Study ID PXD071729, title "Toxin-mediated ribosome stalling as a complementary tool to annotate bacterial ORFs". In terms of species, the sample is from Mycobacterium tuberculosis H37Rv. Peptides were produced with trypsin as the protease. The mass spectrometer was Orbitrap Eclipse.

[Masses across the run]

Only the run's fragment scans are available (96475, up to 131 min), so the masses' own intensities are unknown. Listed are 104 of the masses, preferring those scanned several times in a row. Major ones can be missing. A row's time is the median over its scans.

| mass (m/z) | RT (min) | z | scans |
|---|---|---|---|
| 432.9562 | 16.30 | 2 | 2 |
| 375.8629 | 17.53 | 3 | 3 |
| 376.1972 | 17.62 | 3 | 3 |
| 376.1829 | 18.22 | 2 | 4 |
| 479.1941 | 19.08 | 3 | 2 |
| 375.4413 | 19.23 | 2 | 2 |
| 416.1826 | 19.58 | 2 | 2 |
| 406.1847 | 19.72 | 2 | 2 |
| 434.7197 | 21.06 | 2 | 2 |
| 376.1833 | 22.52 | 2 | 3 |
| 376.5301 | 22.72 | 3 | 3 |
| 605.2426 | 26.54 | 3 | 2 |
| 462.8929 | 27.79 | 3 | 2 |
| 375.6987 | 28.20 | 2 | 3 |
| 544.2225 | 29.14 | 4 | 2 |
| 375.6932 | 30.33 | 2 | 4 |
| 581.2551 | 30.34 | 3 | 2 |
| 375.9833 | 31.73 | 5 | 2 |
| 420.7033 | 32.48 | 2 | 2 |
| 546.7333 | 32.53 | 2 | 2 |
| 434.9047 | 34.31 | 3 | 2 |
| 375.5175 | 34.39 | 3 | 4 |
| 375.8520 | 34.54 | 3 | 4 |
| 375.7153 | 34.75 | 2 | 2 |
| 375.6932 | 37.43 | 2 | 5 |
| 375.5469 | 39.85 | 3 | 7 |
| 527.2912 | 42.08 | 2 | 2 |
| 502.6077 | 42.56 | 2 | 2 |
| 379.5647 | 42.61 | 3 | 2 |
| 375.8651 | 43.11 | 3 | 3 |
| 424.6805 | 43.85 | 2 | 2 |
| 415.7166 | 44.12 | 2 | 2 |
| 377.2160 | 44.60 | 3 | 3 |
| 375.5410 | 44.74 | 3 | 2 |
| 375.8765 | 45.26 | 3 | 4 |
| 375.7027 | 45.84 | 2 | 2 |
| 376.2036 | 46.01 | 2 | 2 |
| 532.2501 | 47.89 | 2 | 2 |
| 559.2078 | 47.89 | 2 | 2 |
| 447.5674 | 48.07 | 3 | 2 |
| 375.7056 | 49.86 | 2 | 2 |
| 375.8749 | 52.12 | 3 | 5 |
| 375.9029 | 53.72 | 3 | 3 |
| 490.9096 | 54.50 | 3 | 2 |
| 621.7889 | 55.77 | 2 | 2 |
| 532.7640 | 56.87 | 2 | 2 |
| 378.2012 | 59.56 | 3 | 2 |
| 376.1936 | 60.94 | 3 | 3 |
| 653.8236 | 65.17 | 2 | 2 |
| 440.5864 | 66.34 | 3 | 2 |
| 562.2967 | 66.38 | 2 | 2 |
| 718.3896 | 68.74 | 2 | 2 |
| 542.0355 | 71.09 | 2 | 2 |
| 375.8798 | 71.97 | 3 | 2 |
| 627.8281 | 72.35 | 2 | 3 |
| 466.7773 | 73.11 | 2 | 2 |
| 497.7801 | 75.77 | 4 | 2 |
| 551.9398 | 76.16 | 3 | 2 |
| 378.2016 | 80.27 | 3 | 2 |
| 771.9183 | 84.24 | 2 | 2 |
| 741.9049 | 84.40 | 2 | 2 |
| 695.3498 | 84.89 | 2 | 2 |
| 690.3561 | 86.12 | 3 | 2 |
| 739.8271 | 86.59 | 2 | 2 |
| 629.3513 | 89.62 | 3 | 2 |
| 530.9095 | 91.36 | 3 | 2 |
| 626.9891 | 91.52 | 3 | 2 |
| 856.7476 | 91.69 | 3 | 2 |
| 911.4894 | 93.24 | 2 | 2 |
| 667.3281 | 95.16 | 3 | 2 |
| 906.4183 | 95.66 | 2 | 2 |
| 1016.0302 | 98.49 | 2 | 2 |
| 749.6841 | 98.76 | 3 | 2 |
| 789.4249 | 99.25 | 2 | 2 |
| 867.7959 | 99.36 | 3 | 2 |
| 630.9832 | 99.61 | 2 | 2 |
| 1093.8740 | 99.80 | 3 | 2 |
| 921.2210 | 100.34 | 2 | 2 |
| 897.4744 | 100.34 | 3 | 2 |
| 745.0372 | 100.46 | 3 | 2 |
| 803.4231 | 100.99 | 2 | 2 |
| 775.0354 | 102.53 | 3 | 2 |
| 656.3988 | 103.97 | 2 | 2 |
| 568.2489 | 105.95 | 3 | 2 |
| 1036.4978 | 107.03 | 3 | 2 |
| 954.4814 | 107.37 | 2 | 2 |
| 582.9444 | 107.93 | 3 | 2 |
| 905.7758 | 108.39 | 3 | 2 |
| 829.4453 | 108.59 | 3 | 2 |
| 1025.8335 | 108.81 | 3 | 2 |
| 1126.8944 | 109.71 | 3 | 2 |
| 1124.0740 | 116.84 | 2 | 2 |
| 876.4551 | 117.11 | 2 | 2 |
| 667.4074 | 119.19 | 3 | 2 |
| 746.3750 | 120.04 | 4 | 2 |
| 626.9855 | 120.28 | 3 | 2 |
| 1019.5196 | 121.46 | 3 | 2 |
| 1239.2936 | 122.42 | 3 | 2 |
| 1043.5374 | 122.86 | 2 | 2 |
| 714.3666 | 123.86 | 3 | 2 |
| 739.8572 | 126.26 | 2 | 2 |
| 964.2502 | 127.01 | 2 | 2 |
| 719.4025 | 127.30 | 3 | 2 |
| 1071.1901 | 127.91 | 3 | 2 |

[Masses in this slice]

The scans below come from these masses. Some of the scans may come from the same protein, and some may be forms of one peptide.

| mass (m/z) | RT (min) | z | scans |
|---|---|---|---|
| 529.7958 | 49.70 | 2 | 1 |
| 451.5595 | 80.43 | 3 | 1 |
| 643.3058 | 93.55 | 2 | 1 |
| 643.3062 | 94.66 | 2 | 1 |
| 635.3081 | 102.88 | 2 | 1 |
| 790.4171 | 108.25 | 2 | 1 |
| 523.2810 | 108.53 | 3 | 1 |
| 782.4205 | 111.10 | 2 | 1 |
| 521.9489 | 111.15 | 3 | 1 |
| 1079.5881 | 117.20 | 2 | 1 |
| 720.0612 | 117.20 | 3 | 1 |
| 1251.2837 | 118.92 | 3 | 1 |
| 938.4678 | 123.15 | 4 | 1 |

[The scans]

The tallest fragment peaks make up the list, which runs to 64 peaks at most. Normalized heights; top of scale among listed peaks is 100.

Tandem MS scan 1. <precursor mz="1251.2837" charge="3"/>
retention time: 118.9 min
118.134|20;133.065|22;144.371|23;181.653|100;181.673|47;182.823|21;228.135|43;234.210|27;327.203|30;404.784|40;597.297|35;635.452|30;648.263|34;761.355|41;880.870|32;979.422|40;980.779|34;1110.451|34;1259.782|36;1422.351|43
Possible identities:
#1 VQVLGGVLTTPELAADAAATAQTSQFVMAM[Oxidation]INDEDR isolated at M+2 (prob. 45%)
#2 VQVLGGVLTTPELAADAAATAQTSQ[Deamidated]FVMAM[Oxidation]INDEDR isolated at M+1 (prob. 5%)
Peak identities, assuming the first: 228.135 [b2]; 327.203 [b3]; 648.263 [y5]; 761.355 [y6]; 979.422 [y8]; 1110.451 [y9]

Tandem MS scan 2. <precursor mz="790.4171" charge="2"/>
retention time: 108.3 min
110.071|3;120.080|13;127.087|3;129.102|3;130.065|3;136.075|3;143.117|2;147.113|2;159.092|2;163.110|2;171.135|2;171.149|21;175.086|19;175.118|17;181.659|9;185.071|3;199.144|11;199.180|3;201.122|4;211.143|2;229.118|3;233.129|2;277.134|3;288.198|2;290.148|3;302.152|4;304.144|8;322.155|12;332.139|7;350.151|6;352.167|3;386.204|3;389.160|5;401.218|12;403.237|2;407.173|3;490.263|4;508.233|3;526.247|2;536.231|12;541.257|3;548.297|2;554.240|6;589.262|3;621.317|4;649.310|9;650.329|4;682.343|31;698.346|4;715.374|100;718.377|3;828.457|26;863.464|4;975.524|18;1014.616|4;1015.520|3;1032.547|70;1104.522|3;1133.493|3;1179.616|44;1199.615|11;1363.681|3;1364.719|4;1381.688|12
Possible identities:
#1 VVW[Oxidation]FGFIPQSIDR (prob. 90%)
Peak identities: 120.080 [imm F]; 159.092 [imm W]; 171.149 [a2]; 175.118 [y1]; 199.144 [b2]; 201.122 [internal SI]; 211.143 [internal IP]; 229.118 [internal ID]; 290.148 [y2]; 302.152 [internal VW[Oxidation]]; 322.155 [internal W[Oxidation]F-CO]; 350.151 [internal W[Oxidation]F]; 352.167 [internal FGF]; 386.204 [y3-NH3]; 401.218 [b3]; 407.173 [internal W[Oxidation]FG]; 490.263 [y4]; 554.240 [internal W[Oxidation]FGF]; 682.343 [y11-H2O++]; 698.346 [y6-NH3]; 715.374 [y6]; 828.457 [y7]; 975.524 [y8]; 1015.520 [y9-NH3]; 1032.547 [y9]; 1179.616 [y10]; 1363.681 [y11-H2O]; 1381.688 [y11]

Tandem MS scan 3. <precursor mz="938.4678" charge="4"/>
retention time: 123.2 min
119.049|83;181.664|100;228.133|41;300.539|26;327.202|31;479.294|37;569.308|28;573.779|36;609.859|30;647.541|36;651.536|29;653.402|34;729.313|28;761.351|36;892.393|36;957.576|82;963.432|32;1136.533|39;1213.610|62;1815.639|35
Possible identities:
#1 VQVLGGVLTTPELAADAAATAQTSQFVM[Oxidation]AMINDEDR isolated at M+1 (prob. 60%)
Peak identities: 228.133 [b2]; 327.202 [b3]; 479.294 [b5-H2O]; 653.402 [b7]; 761.351 [y6]; 892.393 [y7]; 963.432 [y8]

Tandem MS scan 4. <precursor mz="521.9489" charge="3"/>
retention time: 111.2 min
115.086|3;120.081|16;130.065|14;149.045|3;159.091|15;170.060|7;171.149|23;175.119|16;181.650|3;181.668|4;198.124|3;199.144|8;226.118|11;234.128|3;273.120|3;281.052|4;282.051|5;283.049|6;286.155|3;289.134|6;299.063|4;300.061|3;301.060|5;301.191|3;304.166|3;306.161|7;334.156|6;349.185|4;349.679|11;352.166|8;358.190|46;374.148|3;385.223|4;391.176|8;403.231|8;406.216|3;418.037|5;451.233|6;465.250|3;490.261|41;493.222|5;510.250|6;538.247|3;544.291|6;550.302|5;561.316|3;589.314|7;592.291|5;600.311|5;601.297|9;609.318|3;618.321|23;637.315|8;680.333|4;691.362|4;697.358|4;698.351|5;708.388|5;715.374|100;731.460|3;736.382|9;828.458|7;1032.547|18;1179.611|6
Compared with scan 2, the neutral mass is about 15.99 Da lighter. The peaks in common include scan 2's b2, y1, y4, y6, y7, y9 and y10. Moved by the same mass: scan 2's b3 to 385.223.
Possible identities:
#1 VVWFGFIPQSIDR (prob. 99%)
Peak identities: 120.081 [imm F]; 159.091 [imm W]; 171.149 [a2]; 175.119 [y1]; 198.124 [internal PQ-CO]; 199.144 [b2]; 226.118 [internal PQ]; 273.120 [y2-NH3]; 286.155 [internal VW]; 306.161 [internal WF-CO]; 334.156 [internal WF]; 349.185 [y6-H2O++]; 349.679 [y6-NH3++]; 352.166 [internal FGF]; 358.190 [y6++]; 385.223 [b3]; 391.176 [internal WFG]; 403.231 [y3]; 406.216 [y7-NH3++]; 465.250 [internal FGFI]; 490.261 [y4]; 538.247 [internal WFGF]; 561.316 [a5]; 589.314 [b5]; 600.311 [y5-H2O]; 601.297 [y5-NH3]; 618.321 [y5]; 697.358 [y6-H2O]; 698.351 [y6-NH3]; 708.388 [a6]; 715.374 [y6]; 736.382 [b6]; 828.458 [y7]; 1032.547 [y9]; 1179.611 [y10]

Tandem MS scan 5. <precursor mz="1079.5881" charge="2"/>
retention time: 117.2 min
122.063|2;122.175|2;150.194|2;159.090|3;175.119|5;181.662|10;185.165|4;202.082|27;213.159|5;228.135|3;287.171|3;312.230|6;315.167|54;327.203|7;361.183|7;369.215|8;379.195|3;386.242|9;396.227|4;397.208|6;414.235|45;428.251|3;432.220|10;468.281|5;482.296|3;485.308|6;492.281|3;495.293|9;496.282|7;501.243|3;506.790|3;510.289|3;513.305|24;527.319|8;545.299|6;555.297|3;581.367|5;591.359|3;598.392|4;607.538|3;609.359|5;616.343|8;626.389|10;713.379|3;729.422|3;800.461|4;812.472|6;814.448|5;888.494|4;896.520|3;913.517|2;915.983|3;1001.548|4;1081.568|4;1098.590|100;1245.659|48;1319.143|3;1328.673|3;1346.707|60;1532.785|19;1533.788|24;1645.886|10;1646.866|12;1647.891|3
Possible identities:
#1 SNLVVLWTFPNSALAIAGER (prob. 99%)
Peak identities: 159.090 [imm W]; 175.119 [y1]; 185.165 [internal LV-CO]; 202.082 [b2]; 213.159 [internal LV]; 228.135 [internal NL]; 287.171 [a3]; 312.230 [internal LVV]; 315.167 [b3]; 327.203 [internal NLV]; 361.183 [y3]; 386.242 [a4]; 396.227 [b4-H2O]; 397.208 [b4-NH3]; 414.235 [b4]; 432.220 [y4]; 485.308 [a5]; 495.293 [b5-H2O]; 496.282 [b5-NH3]; 513.305 [b5]; 545.299 [y5]; 598.392 [a6]; 609.359 [b6-NH3]; 616.343 [y6]; 626.389 [b6]; 729.422 [y7]; 800.461 [y8]; 812.472 [b7]; 913.517 [b8]; 1001.548 [y10]; 1081.568 [y11-NH3]; 1098.590 [y11]; 1245.659 [y12]; 1346.707 [y13]; 1532.785 [y14]; 1533.788 [y14 13C]; 1645.886 [y15]

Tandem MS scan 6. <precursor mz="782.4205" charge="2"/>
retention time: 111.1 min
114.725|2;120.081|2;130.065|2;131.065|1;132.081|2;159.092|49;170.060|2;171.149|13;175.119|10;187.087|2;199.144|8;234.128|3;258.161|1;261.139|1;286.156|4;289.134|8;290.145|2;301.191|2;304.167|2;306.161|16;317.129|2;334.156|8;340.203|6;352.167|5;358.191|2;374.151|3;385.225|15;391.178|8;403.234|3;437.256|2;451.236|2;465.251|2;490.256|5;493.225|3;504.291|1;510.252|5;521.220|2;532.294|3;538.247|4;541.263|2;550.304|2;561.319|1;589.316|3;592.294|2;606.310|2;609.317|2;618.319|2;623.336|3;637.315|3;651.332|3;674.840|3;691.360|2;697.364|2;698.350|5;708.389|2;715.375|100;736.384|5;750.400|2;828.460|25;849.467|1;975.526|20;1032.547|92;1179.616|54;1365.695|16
Same neutral mass as scan 4, in a different charge state and at about the same time. Recurring here: scan 4's y1, y3, y5, y6, y6++, y7, y9 and y10.
Possible identities:
#1 VVWFGFIPQSIDR (prob. 99%)
Peak identities: 120.081 [imm F]; 159.092 [imm W]; 171.149 [a2]; 175.119 [y1]; 199.144 [b2]; 258.161 [internal VW-CO]; 286.156 [internal VW]; 290.145 [y2]; 306.161 [internal WF-CO]; 334.156 [internal WF]; 352.167 [internal FGF]; 358.191 [y6++]; 385.225 [b3]; 391.178 [internal WFG]; 403.234 [y3]; 465.251 [internal FGFI]; 532.294 [b4]; 538.247 [internal WFGF]; 541.263 [internal PQSID]; 561.319 [a5]; 589.316 [b5]; 618.319 [y5]; 674.840 [y11-NH3++]; 697.364 [y6-H2O]; 698.350 [y6-NH3]; 708.389 [a6]; 715.375 [y6]; 736.384 [b6]; 828.460 [y7]; 849.467 [b7]; 975.526 [y8]; 1032.547 [y9]; 1179.616 [y10]; 1365.695 [y11]

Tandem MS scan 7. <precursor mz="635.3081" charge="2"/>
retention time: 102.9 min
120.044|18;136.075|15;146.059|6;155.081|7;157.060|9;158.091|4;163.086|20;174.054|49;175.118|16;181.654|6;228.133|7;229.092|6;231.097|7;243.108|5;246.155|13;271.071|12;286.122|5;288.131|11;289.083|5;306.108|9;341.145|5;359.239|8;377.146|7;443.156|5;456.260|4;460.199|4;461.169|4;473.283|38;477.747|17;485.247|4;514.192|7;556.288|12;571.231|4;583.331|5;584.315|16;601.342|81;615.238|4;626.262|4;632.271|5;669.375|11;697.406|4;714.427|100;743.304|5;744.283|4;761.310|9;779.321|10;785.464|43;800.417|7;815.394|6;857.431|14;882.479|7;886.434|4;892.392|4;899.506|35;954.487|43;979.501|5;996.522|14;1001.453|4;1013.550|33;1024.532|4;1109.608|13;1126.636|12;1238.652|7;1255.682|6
Possible identities:
#1 EWPGMLAFYR (prob. 99%)
Peak identities: 136.075 [imm Y]; 158.091 [y1-NH3]; 175.118 [y1]; 288.131 [a2]; 477.747 [y8++]; 485.247 [y3]; 556.288 [y4]; 669.375 [y5]; 800.417 [y6]; 857.431 [y7]; 954.487 [y8]
Probably mixed in: WDATATELNNALQNLAR [z=3] - 246.155 [y2]; 359.239 [y3]; 473.283 [y4]; 601.342 [y5]; 714.427 [y6]; 785.464 [y7]; 899.506 [y8]; 1013.550 [y9]; 1126.636 [y10]; 1255.682 [y11]

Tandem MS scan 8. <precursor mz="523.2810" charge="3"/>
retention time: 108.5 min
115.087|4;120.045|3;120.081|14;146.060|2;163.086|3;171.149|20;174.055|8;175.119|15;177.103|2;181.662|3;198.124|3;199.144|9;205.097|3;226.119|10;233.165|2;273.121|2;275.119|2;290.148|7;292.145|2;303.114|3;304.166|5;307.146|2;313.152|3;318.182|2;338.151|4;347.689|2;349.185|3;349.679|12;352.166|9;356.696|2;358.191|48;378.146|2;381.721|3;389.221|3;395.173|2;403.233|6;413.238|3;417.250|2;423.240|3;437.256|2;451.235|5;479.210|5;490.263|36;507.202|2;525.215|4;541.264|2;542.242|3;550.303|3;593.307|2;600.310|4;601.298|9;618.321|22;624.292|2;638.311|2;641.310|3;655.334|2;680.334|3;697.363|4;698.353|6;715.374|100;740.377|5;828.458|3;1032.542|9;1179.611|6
Against scan 6, this peptide measures about 3.99 Da heavier. The peaks in common include that scan's y2, y3, y5, y6, y6++, y7, y9 and y10. Shifted by that mass: that scan's b3 to 389.221, b5 to 593.307, b6 to 740.377.
Possible identities:
#1 VVW[Trp->Kynurenin]FGFIPQSIDR (prob. 90%)
Peak identities: 120.081 [imm F]; 171.149 [a2]; 175.119 [y1]; 177.103 [internal FG-CO]; 198.124 [internal PQ-CO]; 199.144 [b2]; 205.097 [internal FG]; 226.119 [internal PQ]; 273.121 [y2-NH3]; 290.148 [y2]; 313.152 [internal PQS]; 318.182 [internal GFI]; 338.151 [internal W[Trp->Kynurenin]F]; 349.185 [y6-H2O++]; 349.679 [y6-NH3++]; 352.166 [internal FGF]; 358.191 [y6++]; 389.221 [b3]; 395.173 [internal W[Trp->Kynurenin]FG]; 403.233 [y3]; 490.263 [y4]; 541.264 [internal PQSID]; 542.242 [internal W[Trp->Kynurenin]FGF]; 593.307 [b5]; 600.310 [y5-H2O]; 601.298 [y5-NH3]; 618.321 [y5]; 697.363 [y6-H2O]; 698.353 [y6-NH3]; 715.374 [y6]; 740.377 [b6]; 828.458 [y7]; 1032.542 [y9]; 1179.611 [y10]

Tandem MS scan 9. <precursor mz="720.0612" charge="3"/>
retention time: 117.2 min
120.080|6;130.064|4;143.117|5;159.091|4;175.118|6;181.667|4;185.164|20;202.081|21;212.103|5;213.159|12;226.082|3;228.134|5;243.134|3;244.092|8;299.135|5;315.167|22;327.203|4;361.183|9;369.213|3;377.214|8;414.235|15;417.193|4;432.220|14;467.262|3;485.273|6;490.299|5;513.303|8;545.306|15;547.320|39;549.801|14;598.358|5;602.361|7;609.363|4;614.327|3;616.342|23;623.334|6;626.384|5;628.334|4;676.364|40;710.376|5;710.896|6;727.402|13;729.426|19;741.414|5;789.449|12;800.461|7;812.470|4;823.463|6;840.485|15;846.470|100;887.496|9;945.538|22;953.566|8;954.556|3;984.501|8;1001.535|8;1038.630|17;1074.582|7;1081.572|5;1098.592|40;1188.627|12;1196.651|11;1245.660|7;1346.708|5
Same neutral mass as scan 5, at another charge and at about the same time. Shared peaks include scan 5's y5, y6, y7, y8, y10, y11, y12 and y13.
Possible identities:
#1 SNLVVLWTFPNSALAIAGER (prob. 99%)
Peak identities: 120.080 [imm F]; 159.091 [imm W]; 175.118 [y1]; 202.081 [b2]; 299.135 [internal PNS]; 315.167 [b3]; 327.203 [internal NLV]; 361.183 [y3]; 414.235 [b4]; 432.220 [y4]; 513.303 [b5]; 545.306 [y5]; 549.801 [y11++]; 609.363 [b6-NH3]; 614.327 [y12-H2O++]; 616.342 [y6]; 623.334 [y12++]; 626.384 [b6]; 729.426 [y7]; 800.461 [y8]; 812.470 [b7]; 887.496 [y9]; 1001.535 [y10]; 1081.572 [y11-NH3]; 1098.592 [y11]; 1245.660 [y12]; 1346.708 [y13]

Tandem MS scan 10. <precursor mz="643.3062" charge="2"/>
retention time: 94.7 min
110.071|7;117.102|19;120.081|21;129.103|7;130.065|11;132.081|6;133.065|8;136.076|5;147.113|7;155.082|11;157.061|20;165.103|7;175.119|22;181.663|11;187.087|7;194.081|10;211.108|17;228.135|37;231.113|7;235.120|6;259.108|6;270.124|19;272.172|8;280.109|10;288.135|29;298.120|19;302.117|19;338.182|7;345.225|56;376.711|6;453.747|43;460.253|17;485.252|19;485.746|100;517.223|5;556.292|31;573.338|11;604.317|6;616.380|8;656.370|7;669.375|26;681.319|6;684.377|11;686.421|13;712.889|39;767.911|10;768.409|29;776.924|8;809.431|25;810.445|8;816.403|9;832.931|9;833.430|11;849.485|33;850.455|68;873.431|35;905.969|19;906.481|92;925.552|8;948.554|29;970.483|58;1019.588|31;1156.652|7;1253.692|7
Relative to scan 7, this peptide measures about 16.00 Da heavier. The peaks in common include scan 7's y1, y3, y4 and y5. Shifted by that mass, divided by the ion's charge: scan 7's y6 to 816.403, y7 to 873.431, y8 to 970.483, y8++ to 485.746.
Possible identities:
#1 EWPGM[Oxidation]LAFYR (prob. 99%)
Peak identities: 120.081 [imm F]; 136.076 [imm Y]; 175.119 [y1]; 288.135 [a2]; 298.120 [b2-H2O]; 302.117 [internal PGM[Oxidation]]; 338.182 [y2]; 453.747 [y8-CH4SO++]; 485.252 [y3]; 485.746 [y8++]; 556.292 [y4]; 669.375 [y5]; 809.431 [y7-CH4SO]; 816.403 [y6]; 873.431 [y7]; 906.481 [y8-CH4SO]; 970.483 [y8]
Probably mixed in: VQFQGGGPHAVYLLDGLR [z=3] - 228.135 [b2]; 345.225 [y3]; 460.253 [y4]; 573.338 [y5]; 686.421 [y6]; 849.485 [y7]; 948.554 [y8]; 1019.588 [y9]; 1156.652 [y10]

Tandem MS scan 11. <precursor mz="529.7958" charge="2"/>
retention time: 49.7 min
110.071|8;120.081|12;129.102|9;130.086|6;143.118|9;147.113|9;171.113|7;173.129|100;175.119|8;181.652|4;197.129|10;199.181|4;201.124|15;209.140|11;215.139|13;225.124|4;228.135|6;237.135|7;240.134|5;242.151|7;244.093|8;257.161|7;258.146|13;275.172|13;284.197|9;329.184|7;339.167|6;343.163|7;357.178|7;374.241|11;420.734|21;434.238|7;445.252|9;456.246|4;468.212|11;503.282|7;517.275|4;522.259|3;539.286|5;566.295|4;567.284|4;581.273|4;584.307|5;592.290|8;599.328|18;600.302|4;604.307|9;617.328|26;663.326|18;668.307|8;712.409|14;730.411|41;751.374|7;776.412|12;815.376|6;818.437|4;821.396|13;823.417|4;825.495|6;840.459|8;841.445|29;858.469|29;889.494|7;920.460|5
Possible identities:
#1 SLQLNEVQK (prob. 99%)
Peak identities: 129.102 [y1-H2O]; 130.086 [y1-NH3]; 147.113 [y1]; 173.129 [a2]; 201.124 [b2]; 228.135 [internal LN]; 242.151 [internal LQ]; 244.093 [internal NE]; 257.161 [y2-H2O]; 258.146 [y2-NH3]; 275.172 [y2]; 329.184 [b3]; 339.167 [internal LNE-H2O]; 343.163 [internal NEV]; 357.178 [internal LNE]; 374.241 [y3]; 420.734 [y7-H2O++]; 456.246 [internal LNEV]; 503.282 [y4]; 539.286 [b5-NH3]; 600.302 [y5-NH3]; 617.328 [y5]; 730.411 [y6]; 840.459 [y7-H2O]; 841.445 [y7-NH3]; 858.469 [y7]
Probably mixed in: AVILAM[Oxidation]GAAAR [z=2] - 171.113 [b2]; 175.119 [y1]; 284.197 [b3]; 445.252 [y5]; 592.290 [y6]; 663.326 [y7]; 776.412 [y8]; 889.494 [y9]

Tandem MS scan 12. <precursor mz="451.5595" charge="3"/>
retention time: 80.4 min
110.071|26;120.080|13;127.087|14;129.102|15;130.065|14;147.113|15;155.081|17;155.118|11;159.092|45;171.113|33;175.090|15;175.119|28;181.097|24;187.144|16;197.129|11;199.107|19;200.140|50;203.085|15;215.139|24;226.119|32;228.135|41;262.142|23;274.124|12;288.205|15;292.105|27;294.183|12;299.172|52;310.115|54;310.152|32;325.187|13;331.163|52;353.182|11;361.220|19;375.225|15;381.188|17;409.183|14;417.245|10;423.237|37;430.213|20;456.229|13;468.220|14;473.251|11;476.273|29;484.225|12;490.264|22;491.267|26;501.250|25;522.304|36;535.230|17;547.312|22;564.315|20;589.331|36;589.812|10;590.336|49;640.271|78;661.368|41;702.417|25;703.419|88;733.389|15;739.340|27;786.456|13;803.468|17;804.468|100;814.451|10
Possible identities:
#1 NLAMALVGDHPGAS (prob. 99%)
Peak identities: 110.071 [imm H]; 200.140 [a2]; 226.119 [internal PGA]; 228.135 [b2]; 274.124 [internal AMA]; 299.172 [b3]; 310.115 [internal GDH]; 331.163 [y4]; 409.183 [internal VGDH]; 430.213 [b4]; 468.220 [y5]; 484.225 [b5-NH3]; 501.250 [b5]; 640.271 [y7]; 739.340 [y8]
Probably mixed in: ATHIVVWATLDK [z=3] - 147.113 [y1]; 262.142 [y2]; 310.152 [b3]; 375.225 [y3]; 423.237 [b4]; 476.273 [y4]; 522.304 [b5]; 547.312 [y5]; 733.389 [y6]

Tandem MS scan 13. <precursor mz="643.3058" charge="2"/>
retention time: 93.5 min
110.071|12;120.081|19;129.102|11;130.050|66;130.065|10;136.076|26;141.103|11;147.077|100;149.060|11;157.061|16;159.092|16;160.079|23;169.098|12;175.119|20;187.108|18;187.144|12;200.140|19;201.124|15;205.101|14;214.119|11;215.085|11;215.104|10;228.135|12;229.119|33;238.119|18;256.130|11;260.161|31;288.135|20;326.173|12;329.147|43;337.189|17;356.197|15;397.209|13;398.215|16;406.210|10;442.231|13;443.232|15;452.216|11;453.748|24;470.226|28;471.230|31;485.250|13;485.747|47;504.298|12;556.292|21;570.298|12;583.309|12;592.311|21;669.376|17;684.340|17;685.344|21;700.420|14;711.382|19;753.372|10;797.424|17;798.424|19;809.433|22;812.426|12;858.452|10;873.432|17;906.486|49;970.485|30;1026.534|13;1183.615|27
Same precursor as scan 10. Recurring here: that scan's y1, y3, y4, y5, y7, y8 and y8++.
Possible identities:
#1 EWPGM[Oxidation]LAFYR (prob. 99%)
Peak identities: 120.081 [imm F]; 136.076 [imm Y]; 159.092 [imm W]; 175.119 [y1]; 288.135 [a2]; 453.748 [y8-CH4SO++]; 485.250 [y3]; 485.747 [y8++]; 556.292 [y4]; 669.376 [y5]; 809.433 [y7-CH4SO]; 873.432 [y7]; 906.486 [y8-CH4SO]; 970.485 [y8]

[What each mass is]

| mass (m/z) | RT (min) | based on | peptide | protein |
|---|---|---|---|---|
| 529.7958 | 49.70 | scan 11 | SLQLNEVQK | Possible dioxygenase (O53311) |
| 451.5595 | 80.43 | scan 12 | NLAMALVGDHPGAS | Possible dioxygenase (O53311) |
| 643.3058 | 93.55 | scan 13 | EWPGM[Oxidation]LAFYR | Possible dioxygenase (O53311) |
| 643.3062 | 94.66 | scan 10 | EWPGM[Oxidation]LAFYR | Possible dioxygenase (O53311) |
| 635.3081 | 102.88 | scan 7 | EWPGMLAFYR | Possible dioxygenase (O53311) |
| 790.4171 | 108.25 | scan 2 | VVW[Oxidation]FGFIPQSIDR | Possible dioxygenase (O53311) |
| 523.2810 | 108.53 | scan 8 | VVW[Trp->Kynurenin]FGFIPQSIDR | Possible dioxygenase (O53311) |
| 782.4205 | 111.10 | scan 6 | VVWFGFIPQSIDR | Possible dioxygenase (O53311) |
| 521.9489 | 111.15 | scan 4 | VVWFGFIPQSIDR | Possible dioxygenase (O53311) |
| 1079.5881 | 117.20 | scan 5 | SNLVVLWTFPNSALAIAGER | Possible dioxygenase (O53311) |
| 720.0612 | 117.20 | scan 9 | SNLVVLWTFPNSALAIAGER | Possible dioxygenase (O53311) |
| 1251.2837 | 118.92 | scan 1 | VQVLGGVLTTPELAADAAATAQTSQFVMAM[Oxidation]INDEDR isolated at M+2 (only a guess) | Possible dioxygenase (O53311), if the peptide is right |
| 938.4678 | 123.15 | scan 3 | VQVLGGVLTTPELAADAAATAQTSQFVM[Oxidation]AMINDEDR isolated at M+1 (uncertain) | Possible dioxygenase (O53311), if the peptide is right |

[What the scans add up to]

- Scans 2, 4, 5, 6, 7, 8, 9, 10, 11, 12 and 13: 5 peptides of Possible dioxygenase (Rv3161c, O53311). These scans cover residues 258-299 and 359-382 of its 382 residues. Scans 1 and 3 may belong here too.